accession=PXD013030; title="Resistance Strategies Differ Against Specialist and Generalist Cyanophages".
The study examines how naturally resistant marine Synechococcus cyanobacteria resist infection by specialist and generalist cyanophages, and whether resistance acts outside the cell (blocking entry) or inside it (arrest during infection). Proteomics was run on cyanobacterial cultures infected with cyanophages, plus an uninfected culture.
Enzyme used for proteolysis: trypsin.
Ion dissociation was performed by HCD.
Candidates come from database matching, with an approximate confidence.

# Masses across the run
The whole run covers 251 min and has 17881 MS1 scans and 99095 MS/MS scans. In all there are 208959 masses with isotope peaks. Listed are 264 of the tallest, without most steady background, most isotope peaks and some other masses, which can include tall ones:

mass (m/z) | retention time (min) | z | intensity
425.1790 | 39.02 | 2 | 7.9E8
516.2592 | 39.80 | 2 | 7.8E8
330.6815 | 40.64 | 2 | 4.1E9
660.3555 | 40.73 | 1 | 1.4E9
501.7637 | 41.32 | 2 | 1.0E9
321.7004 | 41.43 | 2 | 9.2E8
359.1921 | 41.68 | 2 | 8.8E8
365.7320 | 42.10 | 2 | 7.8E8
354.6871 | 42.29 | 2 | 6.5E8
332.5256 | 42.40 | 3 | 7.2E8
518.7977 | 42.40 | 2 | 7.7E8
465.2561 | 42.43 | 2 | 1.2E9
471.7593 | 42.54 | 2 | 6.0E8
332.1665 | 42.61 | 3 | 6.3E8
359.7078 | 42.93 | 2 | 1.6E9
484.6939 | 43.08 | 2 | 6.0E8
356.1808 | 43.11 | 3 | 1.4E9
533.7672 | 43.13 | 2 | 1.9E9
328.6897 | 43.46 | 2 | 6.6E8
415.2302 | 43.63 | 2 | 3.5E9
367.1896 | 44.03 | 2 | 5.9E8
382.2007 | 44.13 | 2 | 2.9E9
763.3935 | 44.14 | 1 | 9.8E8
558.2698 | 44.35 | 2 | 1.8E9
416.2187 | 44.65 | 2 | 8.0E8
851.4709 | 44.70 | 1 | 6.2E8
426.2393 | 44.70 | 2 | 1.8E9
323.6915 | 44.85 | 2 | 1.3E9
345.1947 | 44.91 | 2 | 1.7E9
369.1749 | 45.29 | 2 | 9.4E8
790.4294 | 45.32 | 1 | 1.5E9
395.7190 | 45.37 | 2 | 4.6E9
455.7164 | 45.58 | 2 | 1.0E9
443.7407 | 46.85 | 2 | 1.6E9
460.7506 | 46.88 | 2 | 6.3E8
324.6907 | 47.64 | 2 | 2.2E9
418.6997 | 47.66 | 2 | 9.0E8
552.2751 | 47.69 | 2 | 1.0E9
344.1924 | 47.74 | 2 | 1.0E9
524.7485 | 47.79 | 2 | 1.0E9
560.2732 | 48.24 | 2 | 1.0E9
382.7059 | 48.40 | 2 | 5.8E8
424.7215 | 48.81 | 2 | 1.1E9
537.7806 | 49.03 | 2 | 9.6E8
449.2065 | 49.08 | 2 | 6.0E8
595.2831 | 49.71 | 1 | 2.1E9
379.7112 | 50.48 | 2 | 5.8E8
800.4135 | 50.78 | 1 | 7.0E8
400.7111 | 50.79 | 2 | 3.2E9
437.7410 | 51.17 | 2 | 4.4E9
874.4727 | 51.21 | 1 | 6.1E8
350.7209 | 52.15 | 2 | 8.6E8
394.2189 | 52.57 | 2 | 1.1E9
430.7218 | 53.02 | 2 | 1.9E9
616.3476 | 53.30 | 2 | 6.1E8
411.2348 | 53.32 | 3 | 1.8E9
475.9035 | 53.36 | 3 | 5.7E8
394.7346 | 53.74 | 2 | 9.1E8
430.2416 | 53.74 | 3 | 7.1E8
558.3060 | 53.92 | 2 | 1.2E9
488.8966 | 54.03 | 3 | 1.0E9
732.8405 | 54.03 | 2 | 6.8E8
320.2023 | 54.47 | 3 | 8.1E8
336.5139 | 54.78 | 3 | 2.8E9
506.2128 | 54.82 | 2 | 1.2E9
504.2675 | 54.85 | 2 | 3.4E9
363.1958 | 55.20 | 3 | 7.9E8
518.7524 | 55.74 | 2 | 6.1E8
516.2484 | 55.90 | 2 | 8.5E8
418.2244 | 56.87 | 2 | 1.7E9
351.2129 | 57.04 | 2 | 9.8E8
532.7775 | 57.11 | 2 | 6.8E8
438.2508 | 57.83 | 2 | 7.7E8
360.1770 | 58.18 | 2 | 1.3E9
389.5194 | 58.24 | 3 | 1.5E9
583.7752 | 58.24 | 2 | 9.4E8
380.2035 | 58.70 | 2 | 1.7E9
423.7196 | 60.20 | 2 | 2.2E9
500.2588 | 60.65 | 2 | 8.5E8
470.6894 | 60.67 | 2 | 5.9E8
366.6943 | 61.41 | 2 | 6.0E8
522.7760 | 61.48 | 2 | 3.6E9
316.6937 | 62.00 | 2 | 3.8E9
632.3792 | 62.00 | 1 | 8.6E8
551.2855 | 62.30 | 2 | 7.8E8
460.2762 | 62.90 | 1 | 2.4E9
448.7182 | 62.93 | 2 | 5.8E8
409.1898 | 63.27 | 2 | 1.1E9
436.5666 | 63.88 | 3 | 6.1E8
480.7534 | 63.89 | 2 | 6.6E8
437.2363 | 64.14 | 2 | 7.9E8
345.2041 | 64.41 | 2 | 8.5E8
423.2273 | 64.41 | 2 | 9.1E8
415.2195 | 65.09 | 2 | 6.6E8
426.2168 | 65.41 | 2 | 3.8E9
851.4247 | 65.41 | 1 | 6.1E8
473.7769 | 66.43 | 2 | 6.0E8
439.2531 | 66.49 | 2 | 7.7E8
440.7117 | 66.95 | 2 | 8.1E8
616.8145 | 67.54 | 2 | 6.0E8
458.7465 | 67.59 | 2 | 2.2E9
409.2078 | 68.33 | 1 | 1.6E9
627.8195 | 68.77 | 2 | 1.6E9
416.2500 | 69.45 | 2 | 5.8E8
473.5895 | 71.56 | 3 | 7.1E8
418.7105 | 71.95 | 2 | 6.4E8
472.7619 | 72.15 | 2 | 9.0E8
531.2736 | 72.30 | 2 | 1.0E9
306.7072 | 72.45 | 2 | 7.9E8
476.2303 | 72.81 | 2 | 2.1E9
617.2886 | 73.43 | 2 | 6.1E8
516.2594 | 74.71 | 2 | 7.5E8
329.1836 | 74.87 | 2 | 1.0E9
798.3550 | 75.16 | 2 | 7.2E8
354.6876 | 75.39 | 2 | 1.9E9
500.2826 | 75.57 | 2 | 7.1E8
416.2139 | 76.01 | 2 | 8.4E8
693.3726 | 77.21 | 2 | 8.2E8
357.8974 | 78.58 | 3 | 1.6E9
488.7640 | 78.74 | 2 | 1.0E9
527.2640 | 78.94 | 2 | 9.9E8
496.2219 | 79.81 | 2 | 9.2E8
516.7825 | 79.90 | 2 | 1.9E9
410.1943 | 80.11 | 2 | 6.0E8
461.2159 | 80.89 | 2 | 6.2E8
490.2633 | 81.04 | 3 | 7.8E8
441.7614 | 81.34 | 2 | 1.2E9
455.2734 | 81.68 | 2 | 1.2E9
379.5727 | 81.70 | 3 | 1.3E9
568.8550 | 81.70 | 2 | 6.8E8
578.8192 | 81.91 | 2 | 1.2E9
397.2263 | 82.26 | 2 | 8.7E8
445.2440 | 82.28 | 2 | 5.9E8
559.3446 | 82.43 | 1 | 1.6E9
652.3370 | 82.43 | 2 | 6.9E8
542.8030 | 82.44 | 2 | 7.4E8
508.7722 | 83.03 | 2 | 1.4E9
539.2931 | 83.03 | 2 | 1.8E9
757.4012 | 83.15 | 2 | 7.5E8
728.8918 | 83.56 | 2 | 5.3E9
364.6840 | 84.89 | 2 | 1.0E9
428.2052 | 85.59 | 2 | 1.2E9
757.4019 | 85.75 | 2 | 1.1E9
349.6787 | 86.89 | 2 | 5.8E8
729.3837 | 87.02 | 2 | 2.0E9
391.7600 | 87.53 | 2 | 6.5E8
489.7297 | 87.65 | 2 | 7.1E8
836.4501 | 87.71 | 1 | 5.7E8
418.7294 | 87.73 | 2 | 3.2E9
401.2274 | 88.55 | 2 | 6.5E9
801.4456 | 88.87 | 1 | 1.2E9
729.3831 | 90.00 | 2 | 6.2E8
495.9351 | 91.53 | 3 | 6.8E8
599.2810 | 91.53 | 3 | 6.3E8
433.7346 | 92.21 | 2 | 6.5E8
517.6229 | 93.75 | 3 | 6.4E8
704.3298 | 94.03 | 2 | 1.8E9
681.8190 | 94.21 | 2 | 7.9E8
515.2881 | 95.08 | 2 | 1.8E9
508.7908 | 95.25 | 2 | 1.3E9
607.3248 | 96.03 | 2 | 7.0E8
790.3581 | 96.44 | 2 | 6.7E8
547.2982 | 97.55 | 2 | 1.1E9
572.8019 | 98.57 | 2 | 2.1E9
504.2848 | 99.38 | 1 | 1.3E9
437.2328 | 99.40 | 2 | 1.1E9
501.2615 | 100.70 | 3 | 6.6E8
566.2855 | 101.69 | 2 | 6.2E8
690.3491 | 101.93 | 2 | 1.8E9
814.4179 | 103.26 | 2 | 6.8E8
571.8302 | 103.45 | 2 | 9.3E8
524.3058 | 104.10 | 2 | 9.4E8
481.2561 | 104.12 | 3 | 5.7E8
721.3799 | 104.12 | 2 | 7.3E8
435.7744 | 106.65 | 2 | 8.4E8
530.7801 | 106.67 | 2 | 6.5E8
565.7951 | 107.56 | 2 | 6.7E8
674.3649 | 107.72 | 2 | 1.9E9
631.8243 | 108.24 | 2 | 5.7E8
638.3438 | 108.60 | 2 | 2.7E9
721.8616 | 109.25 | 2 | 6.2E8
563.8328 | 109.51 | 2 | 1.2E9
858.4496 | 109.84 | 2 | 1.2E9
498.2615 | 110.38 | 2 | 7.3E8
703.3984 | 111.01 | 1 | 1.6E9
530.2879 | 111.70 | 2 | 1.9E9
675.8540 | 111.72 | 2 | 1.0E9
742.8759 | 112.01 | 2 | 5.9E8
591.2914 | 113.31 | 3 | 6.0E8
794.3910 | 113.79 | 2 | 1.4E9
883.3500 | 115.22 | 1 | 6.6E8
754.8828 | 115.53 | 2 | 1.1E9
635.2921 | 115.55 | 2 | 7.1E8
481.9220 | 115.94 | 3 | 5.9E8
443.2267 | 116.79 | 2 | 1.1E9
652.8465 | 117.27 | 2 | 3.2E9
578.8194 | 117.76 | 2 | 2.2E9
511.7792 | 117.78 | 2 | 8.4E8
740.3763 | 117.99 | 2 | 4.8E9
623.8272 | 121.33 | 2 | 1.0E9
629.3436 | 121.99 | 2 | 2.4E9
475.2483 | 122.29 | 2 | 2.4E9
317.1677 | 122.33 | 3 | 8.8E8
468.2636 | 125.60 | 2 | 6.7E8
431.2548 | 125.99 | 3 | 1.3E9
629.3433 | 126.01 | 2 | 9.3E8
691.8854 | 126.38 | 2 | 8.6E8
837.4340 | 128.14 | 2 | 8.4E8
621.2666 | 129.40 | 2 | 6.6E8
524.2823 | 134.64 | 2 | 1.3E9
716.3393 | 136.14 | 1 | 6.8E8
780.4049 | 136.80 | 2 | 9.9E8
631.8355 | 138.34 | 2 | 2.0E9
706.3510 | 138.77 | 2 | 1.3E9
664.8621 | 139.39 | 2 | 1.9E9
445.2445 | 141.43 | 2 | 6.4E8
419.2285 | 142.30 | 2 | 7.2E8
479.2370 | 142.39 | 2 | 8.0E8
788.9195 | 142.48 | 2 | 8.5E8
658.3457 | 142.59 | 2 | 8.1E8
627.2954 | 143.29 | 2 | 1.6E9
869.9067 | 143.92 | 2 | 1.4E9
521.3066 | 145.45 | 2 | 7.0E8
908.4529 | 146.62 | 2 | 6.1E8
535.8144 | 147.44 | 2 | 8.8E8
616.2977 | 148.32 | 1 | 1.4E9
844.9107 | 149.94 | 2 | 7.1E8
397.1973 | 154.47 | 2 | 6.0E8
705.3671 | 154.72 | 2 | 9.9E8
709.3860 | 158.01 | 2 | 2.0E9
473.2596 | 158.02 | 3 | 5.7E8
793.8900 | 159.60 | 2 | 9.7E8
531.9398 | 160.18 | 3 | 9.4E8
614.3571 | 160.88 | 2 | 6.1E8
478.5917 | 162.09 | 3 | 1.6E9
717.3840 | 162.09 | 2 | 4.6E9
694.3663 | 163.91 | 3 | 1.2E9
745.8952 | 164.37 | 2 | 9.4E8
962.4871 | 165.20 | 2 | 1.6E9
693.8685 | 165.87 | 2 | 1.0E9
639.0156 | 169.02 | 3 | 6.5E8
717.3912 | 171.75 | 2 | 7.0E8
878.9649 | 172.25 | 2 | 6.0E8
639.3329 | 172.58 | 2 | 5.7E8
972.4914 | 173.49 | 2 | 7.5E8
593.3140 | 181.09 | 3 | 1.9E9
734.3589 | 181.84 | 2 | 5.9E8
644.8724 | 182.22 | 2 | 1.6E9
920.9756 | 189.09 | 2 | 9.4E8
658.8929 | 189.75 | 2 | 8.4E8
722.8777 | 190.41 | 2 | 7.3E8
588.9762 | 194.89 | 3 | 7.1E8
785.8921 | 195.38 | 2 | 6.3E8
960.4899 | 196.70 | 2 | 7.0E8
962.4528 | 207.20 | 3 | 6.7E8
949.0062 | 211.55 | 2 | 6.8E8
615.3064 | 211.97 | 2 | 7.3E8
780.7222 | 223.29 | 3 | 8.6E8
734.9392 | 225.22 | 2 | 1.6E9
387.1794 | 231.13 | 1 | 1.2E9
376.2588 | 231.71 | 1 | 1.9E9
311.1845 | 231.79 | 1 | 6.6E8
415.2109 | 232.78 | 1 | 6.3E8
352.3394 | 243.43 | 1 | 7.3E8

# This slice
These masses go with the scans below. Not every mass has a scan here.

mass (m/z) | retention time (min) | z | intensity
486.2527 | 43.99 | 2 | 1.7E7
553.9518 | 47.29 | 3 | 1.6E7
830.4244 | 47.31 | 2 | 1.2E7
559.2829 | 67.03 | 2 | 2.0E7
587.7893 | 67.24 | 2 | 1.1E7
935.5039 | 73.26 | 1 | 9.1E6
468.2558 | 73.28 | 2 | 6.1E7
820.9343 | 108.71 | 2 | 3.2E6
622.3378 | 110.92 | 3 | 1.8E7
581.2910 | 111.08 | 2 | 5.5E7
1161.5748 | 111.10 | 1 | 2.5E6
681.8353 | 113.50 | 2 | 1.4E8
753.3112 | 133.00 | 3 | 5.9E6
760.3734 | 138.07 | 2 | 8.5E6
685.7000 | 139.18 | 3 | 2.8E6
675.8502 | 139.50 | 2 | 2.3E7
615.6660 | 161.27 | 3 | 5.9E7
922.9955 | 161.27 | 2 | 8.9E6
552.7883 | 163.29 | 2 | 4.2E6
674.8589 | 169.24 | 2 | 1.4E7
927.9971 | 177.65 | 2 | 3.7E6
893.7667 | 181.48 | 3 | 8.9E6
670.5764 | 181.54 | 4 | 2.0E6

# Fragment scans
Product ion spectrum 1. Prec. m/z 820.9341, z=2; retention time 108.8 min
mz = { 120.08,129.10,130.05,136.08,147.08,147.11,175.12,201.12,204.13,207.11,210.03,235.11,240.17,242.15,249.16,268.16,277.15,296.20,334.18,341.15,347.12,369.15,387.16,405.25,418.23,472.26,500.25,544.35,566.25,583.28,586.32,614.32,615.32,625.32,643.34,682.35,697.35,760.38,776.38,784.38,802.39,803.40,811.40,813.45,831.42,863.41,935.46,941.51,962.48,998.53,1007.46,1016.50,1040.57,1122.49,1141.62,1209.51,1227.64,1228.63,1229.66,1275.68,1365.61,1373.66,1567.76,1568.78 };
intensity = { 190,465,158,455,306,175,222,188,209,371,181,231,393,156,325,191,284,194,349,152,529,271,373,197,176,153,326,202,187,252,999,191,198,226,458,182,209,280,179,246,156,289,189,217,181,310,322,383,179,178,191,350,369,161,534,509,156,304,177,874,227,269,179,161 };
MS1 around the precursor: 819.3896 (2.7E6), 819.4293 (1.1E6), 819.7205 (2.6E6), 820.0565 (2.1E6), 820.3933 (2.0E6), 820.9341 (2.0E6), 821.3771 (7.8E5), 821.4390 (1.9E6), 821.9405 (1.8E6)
Fragment annotation:
  147.11 y1
  418.23 y4
  586.32 y6
  813.45 y8
  941.51 y9
  1040.57 y10
  1141.62 y11
  387.16 b4
  500.25 b5
  129.10 y1-H2O
  697.35 y7-NH3
  369.15 b4-H2O
  583.28 b6-H2O
  682.35 b7-H2O
  811.40 b8-NH3
  341.15 PAGD internal
Peptide: [Carbamidomethyl]-GGSQLTVQVQPAGDVK
Certainty: 50%

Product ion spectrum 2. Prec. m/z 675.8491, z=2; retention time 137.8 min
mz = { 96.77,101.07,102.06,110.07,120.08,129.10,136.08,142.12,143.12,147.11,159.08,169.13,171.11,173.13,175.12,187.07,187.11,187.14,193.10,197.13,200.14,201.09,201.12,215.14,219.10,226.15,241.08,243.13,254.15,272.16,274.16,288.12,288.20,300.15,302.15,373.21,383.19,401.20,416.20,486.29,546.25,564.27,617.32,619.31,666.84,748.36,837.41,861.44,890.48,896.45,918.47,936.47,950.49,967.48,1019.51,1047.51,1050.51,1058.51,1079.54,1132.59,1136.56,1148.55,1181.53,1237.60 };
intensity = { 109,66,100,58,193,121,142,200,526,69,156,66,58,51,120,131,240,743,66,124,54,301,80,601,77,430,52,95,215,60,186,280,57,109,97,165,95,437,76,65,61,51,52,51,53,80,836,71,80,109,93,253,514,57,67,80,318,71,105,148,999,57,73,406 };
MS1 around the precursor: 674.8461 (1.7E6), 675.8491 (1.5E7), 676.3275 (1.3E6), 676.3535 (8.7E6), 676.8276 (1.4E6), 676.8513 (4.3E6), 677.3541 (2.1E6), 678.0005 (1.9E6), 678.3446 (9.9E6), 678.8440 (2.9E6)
Fragment annotation:
  219.10 y2
  617.32 y5
  837.41 y7
  950.49 y8
  1079.54 y9
  1136.56 y10
  1237.60 y11
  215.14 b2
  272.16 b3
  401.20 b4
  890.48 b8
  1132.59 b10
  201.09 y2-H2O
  197.13 b2-H2O
  254.15 b3-H2O
  383.19 b4-H2O
  187.14 a2
  373.21 a4
  666.84 p-H2O++
  159.08 TG internal
  187.07 GE internal
  243.13 EL internal
  288.12 TGE internal
  300.15 GEL internal
  102.06 imm. E
  136.08 imm. Y
Peptide: ITGELYGRLEEA
Certainty: 98%

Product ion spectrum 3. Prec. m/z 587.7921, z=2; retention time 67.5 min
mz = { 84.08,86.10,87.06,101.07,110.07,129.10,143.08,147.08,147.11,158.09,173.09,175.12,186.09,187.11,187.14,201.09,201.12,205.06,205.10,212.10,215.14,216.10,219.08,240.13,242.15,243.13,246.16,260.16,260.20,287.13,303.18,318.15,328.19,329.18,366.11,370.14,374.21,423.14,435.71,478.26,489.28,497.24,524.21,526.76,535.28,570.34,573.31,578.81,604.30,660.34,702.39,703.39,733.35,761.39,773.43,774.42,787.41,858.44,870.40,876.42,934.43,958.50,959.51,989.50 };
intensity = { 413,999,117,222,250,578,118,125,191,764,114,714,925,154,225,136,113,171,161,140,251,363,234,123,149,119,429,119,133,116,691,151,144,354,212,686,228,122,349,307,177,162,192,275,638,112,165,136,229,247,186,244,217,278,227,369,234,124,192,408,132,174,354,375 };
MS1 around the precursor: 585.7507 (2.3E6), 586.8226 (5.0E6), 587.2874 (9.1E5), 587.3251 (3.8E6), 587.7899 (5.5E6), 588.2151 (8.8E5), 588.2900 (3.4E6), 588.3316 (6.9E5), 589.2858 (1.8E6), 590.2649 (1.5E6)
Fragment annotation:
  175.12 y1
  573.31 y5
  660.34 y6
  761.39 y7
  876.42 y8
  989.50 y9
  186.09 b2
  87.06 a1
  158.09 a2
  86.10 imm. L/I
  101.07 imm. Q
Peptide: [Carbamidomethyl]-GALDTSGVQNR
Certainty: 70%

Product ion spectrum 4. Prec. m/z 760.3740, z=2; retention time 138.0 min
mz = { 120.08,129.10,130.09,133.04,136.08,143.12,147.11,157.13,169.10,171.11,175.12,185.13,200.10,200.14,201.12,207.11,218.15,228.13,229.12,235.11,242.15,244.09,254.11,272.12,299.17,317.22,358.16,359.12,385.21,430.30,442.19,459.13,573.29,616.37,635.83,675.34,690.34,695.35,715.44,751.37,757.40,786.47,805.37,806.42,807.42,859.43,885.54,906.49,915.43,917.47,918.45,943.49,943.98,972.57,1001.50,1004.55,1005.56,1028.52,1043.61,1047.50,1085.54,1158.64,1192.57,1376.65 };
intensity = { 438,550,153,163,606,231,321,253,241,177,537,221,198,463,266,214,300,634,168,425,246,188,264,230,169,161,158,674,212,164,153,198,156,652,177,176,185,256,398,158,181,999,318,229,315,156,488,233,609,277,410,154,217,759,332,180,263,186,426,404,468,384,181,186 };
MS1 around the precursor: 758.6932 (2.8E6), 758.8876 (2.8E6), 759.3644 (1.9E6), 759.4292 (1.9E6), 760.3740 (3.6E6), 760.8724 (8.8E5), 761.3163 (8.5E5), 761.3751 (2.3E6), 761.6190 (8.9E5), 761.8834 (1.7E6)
Fragment annotation:
  147.11 y1
  218.15 y2
  317.22 y3
  430.30 y4
  616.37 y6
  715.44 y7
  786.47 y8
  885.54 y9
  972.57 y10
  1043.61 y11
  1158.64 y12
  129.10 y1-H2O
  130.09 y1-NH3
  200.14 y2-H2O
  201.12 y2-NH3
  459.13 b5-H2O
  751.37 p-H2O++
  228.13 AVG internal
  133.04 imm. C(cam)
Peptide: GGSC[Carbamidomethyl]DASVAVGELVAK
Certainty: 99%

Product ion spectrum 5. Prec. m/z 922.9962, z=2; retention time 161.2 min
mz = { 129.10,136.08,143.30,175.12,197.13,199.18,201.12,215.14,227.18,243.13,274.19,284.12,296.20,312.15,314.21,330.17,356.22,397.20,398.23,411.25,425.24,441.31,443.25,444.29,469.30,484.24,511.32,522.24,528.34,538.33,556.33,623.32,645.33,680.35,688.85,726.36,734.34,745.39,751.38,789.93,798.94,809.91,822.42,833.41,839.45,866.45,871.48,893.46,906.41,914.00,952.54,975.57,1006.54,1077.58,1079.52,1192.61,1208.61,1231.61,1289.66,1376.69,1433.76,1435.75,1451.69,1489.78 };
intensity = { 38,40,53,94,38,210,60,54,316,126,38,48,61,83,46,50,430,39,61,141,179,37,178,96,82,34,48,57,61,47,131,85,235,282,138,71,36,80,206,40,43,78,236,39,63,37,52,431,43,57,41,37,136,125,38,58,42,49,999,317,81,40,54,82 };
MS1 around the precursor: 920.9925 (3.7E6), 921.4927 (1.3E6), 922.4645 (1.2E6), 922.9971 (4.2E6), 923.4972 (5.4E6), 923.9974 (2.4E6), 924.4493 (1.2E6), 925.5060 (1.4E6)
Fragment annotation:
  175.12 y1
  274.19 y2
  411.25 y3
  623.32 y5
  680.35 y6
  751.38 y7
  822.42 y8
  893.46 y9
  1006.54 y10
  1077.58 y11
  1192.61 y12
  1289.66 y13
  645.33 y13++
  1376.69 y14
  688.85 y14++
  1489.78 y15
  745.39 y15++
  809.91 y16++
  866.45 y17++
  227.18 b2
  356.22 b3
  469.30 b4
  556.33 b5
  839.45 b8
  952.54 b9
  538.33 b5-H2O
  199.18 a2
  441.31 a4
  528.34 a5
  914.00 p-H2O++
  201.12 LS internal
  215.14 LE-CO internal
  243.13 LE internal
  284.12 PDA internal
  312.15 ELS-H2O internal
  330.17 ELS internal
  443.25 LELS internal
Peptide: LLELSPDAIAAAGPDHVR
Certainty: 99%

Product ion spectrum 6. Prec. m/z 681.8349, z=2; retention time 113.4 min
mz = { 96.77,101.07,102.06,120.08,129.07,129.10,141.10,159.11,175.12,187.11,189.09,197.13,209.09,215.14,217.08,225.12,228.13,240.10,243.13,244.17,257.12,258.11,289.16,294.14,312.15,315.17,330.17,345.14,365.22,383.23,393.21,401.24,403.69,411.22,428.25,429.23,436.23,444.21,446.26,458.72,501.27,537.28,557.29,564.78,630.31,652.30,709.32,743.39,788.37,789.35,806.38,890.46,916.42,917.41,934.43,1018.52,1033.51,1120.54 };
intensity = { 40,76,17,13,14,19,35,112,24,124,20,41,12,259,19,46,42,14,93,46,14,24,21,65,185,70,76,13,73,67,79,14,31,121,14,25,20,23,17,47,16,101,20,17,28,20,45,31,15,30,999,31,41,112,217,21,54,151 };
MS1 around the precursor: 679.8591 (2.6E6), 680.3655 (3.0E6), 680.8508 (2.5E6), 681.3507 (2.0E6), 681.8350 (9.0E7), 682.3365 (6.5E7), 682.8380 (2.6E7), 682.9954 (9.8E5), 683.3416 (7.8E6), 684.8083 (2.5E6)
Fragment annotation:
  175.12 y1
  289.16 y2
  436.23 y3
  537.28 y4
  652.30 y5
  709.32 y6
  806.38 y7
  403.69 y7++
  934.43 y8
  1033.51 y9
  1120.54 y10
  243.13 b2
  330.17 b3
  429.23 b4
  557.29 b5
  788.37 y7-H2O
  789.35 y7-NH3
  916.42 y8-H2O
  917.41 y8-NH3
  458.72 y8-H2O++
  225.12 b2-H2O
  312.15 b3-H2O
  411.22 b4-H2O
  102.06 a1
  215.14 a2
  401.24 a4
  159.11 SV-CO internal
  187.11 SV internal
  189.09 DT-CO internal
  217.08 DT internal
  228.13 VQ internal
  315.17 SVQ internal
  428.25 ISVQ internal
  101.07 imm. Q
  120.08 imm. F
Peptide: EISVQPGDTFNR
Certainty: 99%

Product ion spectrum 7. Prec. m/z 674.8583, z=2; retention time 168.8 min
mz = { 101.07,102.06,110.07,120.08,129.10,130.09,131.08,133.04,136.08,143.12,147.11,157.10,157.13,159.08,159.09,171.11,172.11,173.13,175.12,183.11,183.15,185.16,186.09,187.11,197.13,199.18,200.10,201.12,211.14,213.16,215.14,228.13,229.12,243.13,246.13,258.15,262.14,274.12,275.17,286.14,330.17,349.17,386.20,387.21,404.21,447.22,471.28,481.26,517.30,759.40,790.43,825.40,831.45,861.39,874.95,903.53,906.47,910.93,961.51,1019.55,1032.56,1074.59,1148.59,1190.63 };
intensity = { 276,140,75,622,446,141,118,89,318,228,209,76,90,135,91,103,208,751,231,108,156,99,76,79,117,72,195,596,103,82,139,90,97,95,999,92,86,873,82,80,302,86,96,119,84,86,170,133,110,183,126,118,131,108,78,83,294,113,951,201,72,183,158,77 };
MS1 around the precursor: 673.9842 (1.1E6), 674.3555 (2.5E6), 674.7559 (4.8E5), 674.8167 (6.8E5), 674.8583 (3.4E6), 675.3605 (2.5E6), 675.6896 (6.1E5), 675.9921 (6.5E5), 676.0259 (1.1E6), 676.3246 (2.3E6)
Fragment annotation:
  147.11 y1
  275.17 y2
  404.21 y3
  517.30 y4
  759.40 y6
  906.47 y7
  1019.55 y8
  1148.59 y9
  201.12 b2
  330.17 b3
  129.10 y1-H2O
  130.09 y1-NH3
  258.15 y2-NH3
  386.20 y3-H2O
  183.11 b2-H2O
  173.13 a2
  101.07 imm. Q
  102.06 imm. E
  120.08 imm. F
Peptide: SLELFNQLEQK
Certainty: 99%

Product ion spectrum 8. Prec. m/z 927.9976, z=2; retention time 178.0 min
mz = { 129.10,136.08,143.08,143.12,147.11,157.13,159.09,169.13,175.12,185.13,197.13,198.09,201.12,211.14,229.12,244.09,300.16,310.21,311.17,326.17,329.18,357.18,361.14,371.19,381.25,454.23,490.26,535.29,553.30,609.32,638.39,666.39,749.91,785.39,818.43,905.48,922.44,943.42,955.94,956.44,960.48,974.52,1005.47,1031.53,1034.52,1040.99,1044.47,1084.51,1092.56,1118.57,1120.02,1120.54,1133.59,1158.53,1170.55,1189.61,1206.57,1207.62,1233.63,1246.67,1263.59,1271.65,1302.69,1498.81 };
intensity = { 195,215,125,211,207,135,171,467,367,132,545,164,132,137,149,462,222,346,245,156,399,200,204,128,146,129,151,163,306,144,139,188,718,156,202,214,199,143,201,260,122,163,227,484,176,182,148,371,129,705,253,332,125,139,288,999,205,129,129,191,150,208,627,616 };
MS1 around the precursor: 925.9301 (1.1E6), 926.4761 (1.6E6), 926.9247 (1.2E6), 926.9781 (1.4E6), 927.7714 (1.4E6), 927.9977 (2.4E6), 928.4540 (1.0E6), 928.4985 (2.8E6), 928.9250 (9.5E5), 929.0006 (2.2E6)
Fragment annotation:
  147.11 y1
  905.48 y8
  1034.52 y9
  1133.59 y10
  211.14 b2
  326.17 b3
  609.32 b6
  1246.67 b12
  129.10 y1-H2O
  329.18 y3-H2O
  136.08 imm. Y
Peptide: LPDPSVLVEPAQVYAEK
Certainty: 90%

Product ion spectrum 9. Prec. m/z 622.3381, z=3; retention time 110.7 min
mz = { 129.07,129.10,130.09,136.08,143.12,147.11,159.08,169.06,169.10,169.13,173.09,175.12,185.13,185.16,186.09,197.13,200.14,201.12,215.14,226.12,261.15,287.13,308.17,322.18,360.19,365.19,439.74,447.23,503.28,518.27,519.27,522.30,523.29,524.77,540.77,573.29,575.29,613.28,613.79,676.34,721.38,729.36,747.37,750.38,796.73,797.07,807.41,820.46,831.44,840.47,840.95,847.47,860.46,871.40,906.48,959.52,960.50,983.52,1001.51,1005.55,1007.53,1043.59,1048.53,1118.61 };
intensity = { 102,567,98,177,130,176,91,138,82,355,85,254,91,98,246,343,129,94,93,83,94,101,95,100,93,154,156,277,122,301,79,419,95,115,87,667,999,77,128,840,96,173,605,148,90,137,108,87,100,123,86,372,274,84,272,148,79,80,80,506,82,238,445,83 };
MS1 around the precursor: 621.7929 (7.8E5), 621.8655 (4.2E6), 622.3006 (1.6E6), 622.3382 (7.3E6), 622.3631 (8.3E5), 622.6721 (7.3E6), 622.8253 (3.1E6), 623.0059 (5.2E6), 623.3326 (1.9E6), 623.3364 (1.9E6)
Fragment annotation:
  175.12 y1
  360.19 y3
  447.23 y4
  518.27 y5
  575.29 y6
  676.34 y7
  747.37 y8
  860.46 y9
  959.52 y10
  840.47 y17++
  186.09 b2
  287.13 b3
  807.41 b8
  906.48 b9
  1005.55 b10
  503.28 b10++
  729.36 y8-H2O
  365.19 y8-H2O++
  169.06 b2-NH3
  129.07 GA internal
  159.08 TG internal
  173.09 AT internal
  185.13 IA internal
  197.13 TI-H2O internal
  215.14 TI internal
Peptide: GQTIQAHAVVIATGASANR
Certainty: 99%

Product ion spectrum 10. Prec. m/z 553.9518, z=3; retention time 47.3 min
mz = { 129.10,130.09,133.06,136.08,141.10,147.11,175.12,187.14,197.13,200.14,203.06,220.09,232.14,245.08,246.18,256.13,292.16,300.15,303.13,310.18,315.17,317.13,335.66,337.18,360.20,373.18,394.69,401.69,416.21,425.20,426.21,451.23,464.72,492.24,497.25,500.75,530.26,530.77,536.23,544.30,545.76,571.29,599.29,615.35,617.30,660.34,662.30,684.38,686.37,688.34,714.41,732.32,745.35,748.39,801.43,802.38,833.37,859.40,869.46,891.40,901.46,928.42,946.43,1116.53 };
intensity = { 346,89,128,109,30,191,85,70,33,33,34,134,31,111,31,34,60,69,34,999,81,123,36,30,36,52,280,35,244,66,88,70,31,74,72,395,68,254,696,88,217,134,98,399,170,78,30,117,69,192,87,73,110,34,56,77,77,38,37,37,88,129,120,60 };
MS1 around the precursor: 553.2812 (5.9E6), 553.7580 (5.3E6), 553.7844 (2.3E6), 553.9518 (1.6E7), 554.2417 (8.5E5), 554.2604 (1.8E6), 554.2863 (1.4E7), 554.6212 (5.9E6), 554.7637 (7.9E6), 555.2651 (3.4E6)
Fragment annotation:
  133.06 y1
  220.09 y2
  416.21 y4
  544.30 y5
  615.35 y6
  714.41 y7
  801.43 y8
  530.26 b6
  617.30 b7
  688.34 b8
  745.35 b9
  373.18 b9++
  802.38 b10
  401.69 b10++
  859.40 b11
  946.43 b12
  1116.53 b14
  203.06 y2-NH3
  599.29 b7-H2O
  300.15 b7-H2O++
  335.66 b8-H2O++
  928.42 b12-H2O
  464.72 b12-H2O++
  660.34 a8
  315.17 GSVA internal
Peptide: RSAASGSAGGGSVAKPVSN
Certainty: 99%

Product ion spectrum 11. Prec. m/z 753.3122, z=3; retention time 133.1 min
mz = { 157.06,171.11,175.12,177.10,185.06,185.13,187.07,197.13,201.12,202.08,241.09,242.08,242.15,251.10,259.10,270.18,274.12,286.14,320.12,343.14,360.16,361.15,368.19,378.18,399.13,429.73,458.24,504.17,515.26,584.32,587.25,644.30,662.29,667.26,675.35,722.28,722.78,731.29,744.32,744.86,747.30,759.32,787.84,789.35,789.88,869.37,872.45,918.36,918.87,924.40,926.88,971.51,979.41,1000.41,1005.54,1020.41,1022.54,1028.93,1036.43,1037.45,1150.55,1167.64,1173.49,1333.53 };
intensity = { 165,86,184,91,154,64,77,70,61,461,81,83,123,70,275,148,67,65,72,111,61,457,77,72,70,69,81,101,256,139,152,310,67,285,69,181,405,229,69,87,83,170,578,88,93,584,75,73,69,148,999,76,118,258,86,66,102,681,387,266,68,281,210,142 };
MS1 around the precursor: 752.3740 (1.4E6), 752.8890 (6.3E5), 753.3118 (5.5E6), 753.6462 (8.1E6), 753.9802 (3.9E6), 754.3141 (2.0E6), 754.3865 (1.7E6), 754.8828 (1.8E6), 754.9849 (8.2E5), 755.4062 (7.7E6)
Fragment annotation:
  175.12 y1
  458.24 y4
  515.26 y5
  644.30 y6
  759.32 y7
  979.41 y9
  1036.43 y10
  1173.49 y11
  587.25 y11++
  1333.53 y12
  667.26 y12++
  731.29 y13++
  787.84 y14++
  869.37 y15++
  926.88 y16++
  1000.41 y17++
  1028.93 y18++
  202.08 b2
  259.10 b3
  722.28 y13-H2O++
  722.78 y13-NH3++
  1020.41 y18-NH3++
  185.06 b2-NH3
  241.09 b3-H2O
  242.08 b3-NH3
  504.17 b5-NH3
  187.07 EG internal
  242.15 LQ internal
  320.12 GFD internal
Peptide: SNGFDYLQC[Carbamidomethyl]HGGYDEGPGER
Certainty: 99%

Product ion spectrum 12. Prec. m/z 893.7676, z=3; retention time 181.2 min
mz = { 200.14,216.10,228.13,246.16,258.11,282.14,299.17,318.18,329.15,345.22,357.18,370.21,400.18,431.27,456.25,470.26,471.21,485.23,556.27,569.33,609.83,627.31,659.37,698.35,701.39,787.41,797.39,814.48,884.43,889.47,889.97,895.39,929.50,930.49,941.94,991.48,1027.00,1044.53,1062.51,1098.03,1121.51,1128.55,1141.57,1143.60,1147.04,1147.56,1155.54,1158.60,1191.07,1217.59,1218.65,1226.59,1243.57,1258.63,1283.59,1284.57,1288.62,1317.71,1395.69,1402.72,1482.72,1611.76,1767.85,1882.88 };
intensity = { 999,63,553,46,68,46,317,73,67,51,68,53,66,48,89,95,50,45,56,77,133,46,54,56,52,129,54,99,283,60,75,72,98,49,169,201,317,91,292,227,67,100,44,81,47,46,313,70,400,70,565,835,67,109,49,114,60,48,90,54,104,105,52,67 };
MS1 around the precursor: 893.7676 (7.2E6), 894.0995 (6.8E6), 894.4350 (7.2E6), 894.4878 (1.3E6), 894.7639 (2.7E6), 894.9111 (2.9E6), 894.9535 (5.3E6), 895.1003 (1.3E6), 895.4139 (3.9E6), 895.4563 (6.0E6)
Fragment annotation:
  246.16 y2
  345.22 y3
  701.39 y6
  814.48 y7
  929.50 y8
  1044.53 y9
  1143.60 y10
  1258.63 y11
  1395.69 y12
  1482.72 y13
  1611.76 y14
  1767.85 y16
  884.43 y16++
  1882.88 y17
  941.94 y17++
  991.48 y18++
  1027.00 y19++
  1062.51 y20++
  1098.03 y21++
  1155.54 y22++
  1191.07 y23++
  1226.59 y24++
  228.13 b2
  299.17 b3
  370.21 b4
  485.23 b5
  556.27 b6
  627.31 b7
  698.35 b8
  456.25 y8-H2O++
  1147.04 y22-NH3++
  282.14 b3-NH3
  200.14 a2
  258.11 QE internal
  329.15 AADA internal
  357.18 DLQ internal
  470.26 LQEV internal
Peptide: NIAADAAAVDGVESHDVDDLQEVVAR
Certainty: 99%

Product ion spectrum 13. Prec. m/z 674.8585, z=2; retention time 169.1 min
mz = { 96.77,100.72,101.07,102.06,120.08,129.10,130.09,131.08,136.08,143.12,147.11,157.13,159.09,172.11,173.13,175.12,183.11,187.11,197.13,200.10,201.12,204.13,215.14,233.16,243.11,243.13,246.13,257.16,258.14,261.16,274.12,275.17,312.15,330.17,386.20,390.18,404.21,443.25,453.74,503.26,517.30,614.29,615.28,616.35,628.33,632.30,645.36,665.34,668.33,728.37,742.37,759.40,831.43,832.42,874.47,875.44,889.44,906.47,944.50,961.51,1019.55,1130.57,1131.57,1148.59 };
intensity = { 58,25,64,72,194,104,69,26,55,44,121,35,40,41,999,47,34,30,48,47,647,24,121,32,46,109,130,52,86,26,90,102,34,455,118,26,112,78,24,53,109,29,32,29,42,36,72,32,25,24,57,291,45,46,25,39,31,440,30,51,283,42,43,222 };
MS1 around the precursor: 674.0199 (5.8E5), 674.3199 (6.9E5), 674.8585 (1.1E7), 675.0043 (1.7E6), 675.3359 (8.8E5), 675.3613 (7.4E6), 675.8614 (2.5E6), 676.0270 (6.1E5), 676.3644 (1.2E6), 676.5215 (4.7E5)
The same precursor as scan 7 and at about the same time. Shared peaks include that scan's y1, y2, y3, y4, y6, y7, y8 and y9.
Fragment annotation:
  147.11 y1
  275.17 y2
  404.21 y3
  517.30 y4
  645.36 y5
  759.40 y6
  906.47 y7
  453.74 y7++
  1019.55 y8
  1148.59 y9
  201.12 b2
  330.17 b3
  443.25 b4
  832.42 b7
  129.10 y1-H2O
  130.09 y1-NH3
  257.16 y2-H2O
  258.14 y2-NH3
  386.20 y3-H2O
  628.33 y5-NH3
  742.37 y6-NH3
  889.44 y7-NH3
  1131.57 y9-NH3
  183.11 b2-H2O
  312.15 b3-H2O
  173.13 a2
  215.14 LE-CO internal
  233.16 LF-CO internal
  243.11 NQ internal
  243.13 LE internal
  261.16 LF internal
  390.18 FNQ internal
  503.26 LFNQ internal
  101.07 imm. Q
  102.06 imm. E
  120.08 imm. F
Peptide: SLELFNQLEQK
Certainty: 99%

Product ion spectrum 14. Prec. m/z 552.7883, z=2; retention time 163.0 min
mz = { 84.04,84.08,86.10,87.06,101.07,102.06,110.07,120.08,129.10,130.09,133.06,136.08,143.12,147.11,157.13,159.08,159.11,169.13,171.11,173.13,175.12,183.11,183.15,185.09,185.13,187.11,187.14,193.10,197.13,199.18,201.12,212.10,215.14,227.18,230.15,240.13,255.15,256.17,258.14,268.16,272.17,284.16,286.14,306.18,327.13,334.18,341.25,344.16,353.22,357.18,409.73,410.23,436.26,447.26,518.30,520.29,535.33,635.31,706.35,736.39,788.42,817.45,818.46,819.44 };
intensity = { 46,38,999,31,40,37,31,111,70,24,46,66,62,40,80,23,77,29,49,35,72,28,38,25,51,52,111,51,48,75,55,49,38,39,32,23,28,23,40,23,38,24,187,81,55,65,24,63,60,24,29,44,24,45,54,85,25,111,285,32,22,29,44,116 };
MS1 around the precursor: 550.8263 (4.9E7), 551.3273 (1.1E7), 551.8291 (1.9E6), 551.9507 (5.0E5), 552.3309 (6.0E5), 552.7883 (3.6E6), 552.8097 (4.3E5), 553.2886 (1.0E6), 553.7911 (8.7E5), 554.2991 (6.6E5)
Fragment annotation:
  175.12 y1
  272.17 y2
  520.29 y4
  635.31 y5
  706.35 y6
  819.44 y7
  286.14 b3
  255.15 y2-NH3
  258.14 a3
  157.13 IA-CO internal
  185.13 IA internal
  199.18 LI-CO internal
  227.18 LI internal
  86.10 imm. L/I
  120.08 imm. F
Peptide: GDLIADFTPR
Certainty: 99%

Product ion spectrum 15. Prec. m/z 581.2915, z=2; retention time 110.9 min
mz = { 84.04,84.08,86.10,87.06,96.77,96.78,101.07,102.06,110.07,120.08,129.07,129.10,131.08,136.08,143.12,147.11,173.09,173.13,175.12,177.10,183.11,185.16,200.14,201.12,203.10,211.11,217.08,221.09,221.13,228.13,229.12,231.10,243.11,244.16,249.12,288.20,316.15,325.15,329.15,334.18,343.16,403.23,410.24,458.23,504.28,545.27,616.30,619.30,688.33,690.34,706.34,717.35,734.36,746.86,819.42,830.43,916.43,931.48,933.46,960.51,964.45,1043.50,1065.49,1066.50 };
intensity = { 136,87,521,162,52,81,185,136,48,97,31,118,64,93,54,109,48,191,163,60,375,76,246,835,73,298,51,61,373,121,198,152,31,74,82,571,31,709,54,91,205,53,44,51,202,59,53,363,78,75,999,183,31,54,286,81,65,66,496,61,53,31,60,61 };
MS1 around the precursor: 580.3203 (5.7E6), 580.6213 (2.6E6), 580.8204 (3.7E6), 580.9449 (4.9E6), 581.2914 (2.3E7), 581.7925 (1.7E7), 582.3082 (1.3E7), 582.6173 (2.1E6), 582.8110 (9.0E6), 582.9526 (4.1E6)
Fragment annotation:
  175.12 y1
  288.20 y2
  403.23 y3
  504.28 y4
  619.30 y5
  706.34 y6
  819.42 y7
  933.46 y8
  229.12 b2
  343.16 b3
  688.33 y6-H2O
  916.43 y8-NH3
  458.23 y8-H2O++
  211.11 b2-H2O
  325.15 b3-H2O
  102.06 a1
  201.12 a2
  200.14 NL-CO internal
  217.08 DT internal
  228.13 NL internal
  316.15 LSD internal
  84.04 imm. E-H2O
  86.10 imm. L/I
  87.06 imm. N
Peptide: EVNLSDTDLR
Certainty: 99%

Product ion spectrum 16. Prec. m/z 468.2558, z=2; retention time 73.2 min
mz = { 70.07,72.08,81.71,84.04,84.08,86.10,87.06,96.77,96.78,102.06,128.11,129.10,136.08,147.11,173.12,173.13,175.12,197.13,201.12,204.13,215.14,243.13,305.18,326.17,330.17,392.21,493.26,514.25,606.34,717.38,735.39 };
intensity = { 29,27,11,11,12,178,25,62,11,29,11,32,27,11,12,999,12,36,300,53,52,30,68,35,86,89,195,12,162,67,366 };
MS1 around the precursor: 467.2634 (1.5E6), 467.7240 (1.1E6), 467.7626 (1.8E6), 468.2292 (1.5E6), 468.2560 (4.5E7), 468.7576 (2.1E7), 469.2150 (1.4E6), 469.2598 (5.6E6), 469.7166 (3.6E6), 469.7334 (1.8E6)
Fragment annotation:
  147.11 y1
  204.13 y2
  305.18 y3
  392.21 y4
  493.26 y5
  606.34 y6
  735.39 y7
  201.12 b2
  330.17 b3
  129.10 y1-H2O
  717.38 y7-H2O
  173.13 a2
  197.13 IT-H2O internal
  215.14 IT internal
  243.13 LE internal
  84.04 imm. E-H2O
  84.08 imm. K-NH3
  86.10 imm. L/I
  102.06 imm. E
Peptide: SLEITSTGK
Certainty: 99%

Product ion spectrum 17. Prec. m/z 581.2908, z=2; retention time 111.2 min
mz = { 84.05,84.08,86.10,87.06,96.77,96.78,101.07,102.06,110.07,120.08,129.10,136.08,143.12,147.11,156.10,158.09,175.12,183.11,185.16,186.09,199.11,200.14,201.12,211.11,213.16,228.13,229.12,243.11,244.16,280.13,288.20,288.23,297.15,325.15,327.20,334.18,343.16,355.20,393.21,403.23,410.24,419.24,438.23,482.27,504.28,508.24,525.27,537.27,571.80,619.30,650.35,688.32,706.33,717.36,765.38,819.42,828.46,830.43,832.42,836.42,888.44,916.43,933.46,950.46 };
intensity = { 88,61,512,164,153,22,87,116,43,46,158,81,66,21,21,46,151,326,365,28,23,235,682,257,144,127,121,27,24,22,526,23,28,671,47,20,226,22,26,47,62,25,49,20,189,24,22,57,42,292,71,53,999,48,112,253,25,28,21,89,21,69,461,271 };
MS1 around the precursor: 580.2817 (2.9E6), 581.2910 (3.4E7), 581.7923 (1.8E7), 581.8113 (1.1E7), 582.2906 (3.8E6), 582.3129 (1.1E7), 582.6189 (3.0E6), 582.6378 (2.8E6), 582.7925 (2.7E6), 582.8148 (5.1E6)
The same precursor as scan 15 and at about the same time. Recurring here: that scan's y1, y2, y3, y4, y5, y6, y7 and y8.
Fragment annotation:
  175.12 y1
  288.20 y2
  403.23 y3
  504.28 y4
  619.30 y5
  706.33 y6
  819.42 y7
  933.46 y8
  229.12 b2
  343.16 b3
  158.09 y1-NH3
  688.32 y6-H2O
  916.43 y8-NH3
  211.11 b2-H2O
  325.15 b3-H2O
  438.23 b4-H2O
  525.27 b5-H2O
  102.06 a1
  201.12 a2
  200.14 NL-CO internal
  228.13 NL internal
  327.20 VNL internal
  84.05 imm. E-H2O
  86.10 imm. L/I
  87.06 imm. N
Peptide: EVNLSDTDLR
Certainty: 99%

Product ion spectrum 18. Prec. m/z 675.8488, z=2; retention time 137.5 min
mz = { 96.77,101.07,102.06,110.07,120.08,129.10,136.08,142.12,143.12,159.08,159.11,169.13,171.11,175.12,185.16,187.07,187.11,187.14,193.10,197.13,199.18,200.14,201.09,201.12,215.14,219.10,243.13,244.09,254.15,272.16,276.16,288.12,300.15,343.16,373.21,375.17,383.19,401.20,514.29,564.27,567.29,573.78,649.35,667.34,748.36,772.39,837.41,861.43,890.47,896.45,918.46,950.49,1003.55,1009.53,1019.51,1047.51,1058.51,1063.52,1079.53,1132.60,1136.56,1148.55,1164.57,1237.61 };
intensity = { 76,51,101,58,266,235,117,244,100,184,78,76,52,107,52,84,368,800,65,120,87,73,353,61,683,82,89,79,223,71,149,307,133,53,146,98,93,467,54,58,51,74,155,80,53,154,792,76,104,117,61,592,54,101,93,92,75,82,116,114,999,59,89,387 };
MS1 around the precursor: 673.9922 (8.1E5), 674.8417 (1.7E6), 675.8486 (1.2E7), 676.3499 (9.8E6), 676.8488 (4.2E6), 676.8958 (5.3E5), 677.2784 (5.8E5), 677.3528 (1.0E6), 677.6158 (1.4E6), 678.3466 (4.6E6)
Same precursor as scan 2 and at about the same time. Recurring here: scan 2's b8, b10, y2, y7, y8, y9, y10 and y11.
Fragment annotation:
  219.10 y2
  837.41 y7
  950.49 y8
  1079.53 y9
  1136.56 y10
  1237.61 y11
  215.14 b2
  272.16 b3
  401.20 b4
  514.29 b5
  890.47 b8
  1003.55 b9
  1132.60 b10
  201.09 y2-H2O
  197.13 b2-H2O
  254.15 b3-H2O
  383.19 b4-H2O
  187.14 a2
  373.21 a4
  159.08 TG internal
  187.07 GE internal
  243.13 EL internal
  288.12 TGE internal
  300.15 GEL internal
  102.06 imm. E
  136.08 imm. Y
Peptide: ITGELYGRLEEA
Certainty: 99%

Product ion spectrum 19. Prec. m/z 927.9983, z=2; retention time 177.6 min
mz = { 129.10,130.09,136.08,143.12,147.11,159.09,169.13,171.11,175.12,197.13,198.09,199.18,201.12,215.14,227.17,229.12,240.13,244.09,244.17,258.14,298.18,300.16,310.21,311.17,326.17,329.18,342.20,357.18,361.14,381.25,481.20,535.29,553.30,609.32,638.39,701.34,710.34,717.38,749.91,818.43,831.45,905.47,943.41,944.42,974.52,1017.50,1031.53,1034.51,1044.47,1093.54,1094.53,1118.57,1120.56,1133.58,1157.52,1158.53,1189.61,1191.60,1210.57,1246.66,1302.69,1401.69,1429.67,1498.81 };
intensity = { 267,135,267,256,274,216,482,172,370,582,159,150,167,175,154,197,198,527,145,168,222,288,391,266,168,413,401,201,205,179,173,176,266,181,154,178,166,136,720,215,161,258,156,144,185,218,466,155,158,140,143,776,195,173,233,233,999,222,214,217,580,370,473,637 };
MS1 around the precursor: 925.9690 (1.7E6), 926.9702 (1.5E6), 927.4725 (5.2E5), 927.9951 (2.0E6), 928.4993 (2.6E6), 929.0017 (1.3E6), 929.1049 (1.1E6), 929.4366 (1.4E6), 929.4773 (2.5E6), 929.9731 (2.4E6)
Same precursor as scan 8 and at about the same time. Shared peaks include that scan's b3, b6, b12, y1, y8, y9 and y10.
Fragment annotation:
  147.11 y1
  905.47 y8
  1034.51 y9
  1133.58 y10
  326.17 b3
  609.32 b6
  1246.66 b12
  129.10 y1-H2O
  130.09 y1-NH3
  258.14 y2-H2O
  329.18 y3-H2O
  298.18 a3
  136.08 imm. Y
Peptide: LPDPSVLVEPAQVYAEK
Certainty: 90%

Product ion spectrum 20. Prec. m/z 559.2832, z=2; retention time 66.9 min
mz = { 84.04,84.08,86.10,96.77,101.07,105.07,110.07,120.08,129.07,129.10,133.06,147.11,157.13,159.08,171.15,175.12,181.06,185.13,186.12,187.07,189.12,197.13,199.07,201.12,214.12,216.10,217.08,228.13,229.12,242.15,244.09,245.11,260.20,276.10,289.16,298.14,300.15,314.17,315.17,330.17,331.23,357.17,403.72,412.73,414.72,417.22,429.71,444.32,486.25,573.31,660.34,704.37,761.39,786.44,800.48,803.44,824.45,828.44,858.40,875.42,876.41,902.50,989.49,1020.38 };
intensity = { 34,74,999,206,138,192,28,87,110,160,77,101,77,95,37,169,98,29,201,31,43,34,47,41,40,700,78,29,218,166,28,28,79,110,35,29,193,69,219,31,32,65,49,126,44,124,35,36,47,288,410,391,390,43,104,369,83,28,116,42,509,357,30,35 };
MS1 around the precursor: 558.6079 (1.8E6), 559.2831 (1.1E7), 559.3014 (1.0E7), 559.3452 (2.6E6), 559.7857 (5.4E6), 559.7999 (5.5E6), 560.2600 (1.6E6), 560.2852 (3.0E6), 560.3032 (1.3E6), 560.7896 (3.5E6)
Fragment annotation:
  175.12 y1
  289.16 y2
  417.22 y3
  573.31 y5
  660.34 y6
  761.39 y7
  876.41 y8
  989.49 y9
  129.07 b2
  242.15 b3
  357.17 b4
  858.40 y8-H2O
  429.71 y8-H2O++
  486.25 y9-H2O++
  101.07 a2
  157.13 AL-CO internal
  185.13 AL internal
  199.07 DT-H2O internal
  201.12 LD-CO internal
  217.08 DT internal
  228.13 VQ internal
  229.12 LD internal
  300.15 ALD internal
  330.17 LDT internal
  84.04 imm. Q-NH3
  86.10 imm. L/I
Peptide: GALDTSGVQNR
Certainty: 99%

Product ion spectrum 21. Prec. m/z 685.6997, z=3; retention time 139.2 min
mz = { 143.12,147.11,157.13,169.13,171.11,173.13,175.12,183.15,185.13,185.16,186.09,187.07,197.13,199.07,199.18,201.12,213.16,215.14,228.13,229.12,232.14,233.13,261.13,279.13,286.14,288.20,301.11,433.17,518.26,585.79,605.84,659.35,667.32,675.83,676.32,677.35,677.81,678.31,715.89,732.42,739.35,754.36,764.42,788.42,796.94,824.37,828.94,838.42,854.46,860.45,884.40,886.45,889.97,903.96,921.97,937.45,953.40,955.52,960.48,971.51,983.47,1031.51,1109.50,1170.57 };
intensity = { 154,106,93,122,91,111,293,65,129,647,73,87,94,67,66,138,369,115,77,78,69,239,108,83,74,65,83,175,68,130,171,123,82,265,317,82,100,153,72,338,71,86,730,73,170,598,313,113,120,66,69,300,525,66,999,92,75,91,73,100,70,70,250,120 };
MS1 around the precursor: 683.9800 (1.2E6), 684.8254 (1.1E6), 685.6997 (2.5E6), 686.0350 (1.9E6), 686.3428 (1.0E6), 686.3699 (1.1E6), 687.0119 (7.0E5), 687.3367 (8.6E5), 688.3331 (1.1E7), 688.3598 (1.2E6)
Fragment annotation:
  175.12 y1
  659.35 y12++
  715.89 y13++
  764.42 y14++
  828.94 y15++
  886.45 y16++
  921.97 y17++
  971.51 y18++
  213.16 b2
  732.42 y14-CH4SO++
  796.94 y15-CH4SO++
  854.46 y16-CH4SO++
  889.97 y17-CH4SO++
  185.16 a2
  286.14 VAD internal
Peptide: LVADEPLGLRPEM[Oxidation]TASIAR
Certainty: 40%

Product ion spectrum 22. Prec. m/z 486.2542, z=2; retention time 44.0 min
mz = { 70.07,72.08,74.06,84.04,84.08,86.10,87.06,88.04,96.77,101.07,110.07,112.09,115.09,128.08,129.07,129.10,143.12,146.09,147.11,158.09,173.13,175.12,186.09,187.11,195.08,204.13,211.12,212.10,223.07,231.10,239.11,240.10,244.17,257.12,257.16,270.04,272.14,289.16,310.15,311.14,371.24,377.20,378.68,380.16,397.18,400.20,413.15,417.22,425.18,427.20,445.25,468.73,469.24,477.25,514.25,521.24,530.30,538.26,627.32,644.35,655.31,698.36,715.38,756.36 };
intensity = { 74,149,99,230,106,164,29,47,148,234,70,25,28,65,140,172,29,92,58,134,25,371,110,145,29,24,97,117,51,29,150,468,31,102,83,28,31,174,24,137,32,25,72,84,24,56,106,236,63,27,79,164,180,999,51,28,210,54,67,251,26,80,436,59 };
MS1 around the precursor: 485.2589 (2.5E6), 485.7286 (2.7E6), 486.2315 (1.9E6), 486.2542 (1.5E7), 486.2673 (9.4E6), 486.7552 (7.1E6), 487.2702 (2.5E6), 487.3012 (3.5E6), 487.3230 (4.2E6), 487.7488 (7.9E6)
Fragment annotation:
  175.12 y1
  289.16 y2
  417.22 y3
  530.30 y4
  644.35 y5
  715.38 y6
  257.12 b2
  158.09 y1-NH3
  272.14 y2-NH3
  400.20 y3-NH3
  627.32 y5-NH3
  698.36 y6-NH3
  239.11 b2-H2O
  240.10 b2-NH3
  310.15 b3-H2O
  311.14 b3-NH3
  425.18 b4-NH3
  538.26 b5-NH3
  101.07 a1
  477.25 p-H2O++
  186.09 AN internal
  84.04 imm. Q-NH3
  86.10 imm. L/I
  87.06 imm. N
  112.09 imm. R-NH3
Peptide: QQANLQNR
Certainty: 99%

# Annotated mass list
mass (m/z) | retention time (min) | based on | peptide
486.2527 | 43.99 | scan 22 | QQANLQNR
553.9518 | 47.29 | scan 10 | RSAASGSAGGGSVAKPVSN
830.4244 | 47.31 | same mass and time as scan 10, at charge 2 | RSAASGSAGGGSVAKPVSN
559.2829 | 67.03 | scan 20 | GALDTSGVQNR
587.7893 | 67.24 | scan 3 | [Carbamidomethyl]-GALDTSGVQNR (uncertain)
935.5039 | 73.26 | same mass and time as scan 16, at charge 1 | SLEITSTGK
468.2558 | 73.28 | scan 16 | SLEITSTGK
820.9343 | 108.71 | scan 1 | [Carbamidomethyl]-GGSQLTVQVQPAGDVK (uncertain)
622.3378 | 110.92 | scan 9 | GQTIQAHAVVIATGASANR
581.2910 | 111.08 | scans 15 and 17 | EVNLSDTDLR
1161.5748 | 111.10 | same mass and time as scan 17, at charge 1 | EVNLSDTDLR
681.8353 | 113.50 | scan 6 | EISVQPGDTFNR
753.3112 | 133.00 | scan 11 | SNGFDYLQC[Carbamidomethyl]HGGYDEGPGER
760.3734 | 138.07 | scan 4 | GGSC[Carbamidomethyl]DASVAVGELVAK
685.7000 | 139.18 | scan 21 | LVADEPLGLRPEM[Oxidation]TASIAR (only a guess)
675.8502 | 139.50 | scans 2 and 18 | ITGELYGRLEEA
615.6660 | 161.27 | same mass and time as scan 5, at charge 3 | LLELSPDAIAAAGPDHVR
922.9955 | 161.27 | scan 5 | LLELSPDAIAAAGPDHVR
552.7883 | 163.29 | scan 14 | GDLIADFTPR
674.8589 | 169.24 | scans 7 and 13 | SLELFNQLEQK
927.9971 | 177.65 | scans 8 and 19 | LPDPSVLVEPAQVYAEK
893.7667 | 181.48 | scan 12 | NIAADAAAVDGVESHDVDDLQEVVAR
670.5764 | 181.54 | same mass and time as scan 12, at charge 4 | NIAADAAAVDGVESHDVDDLQEVVAR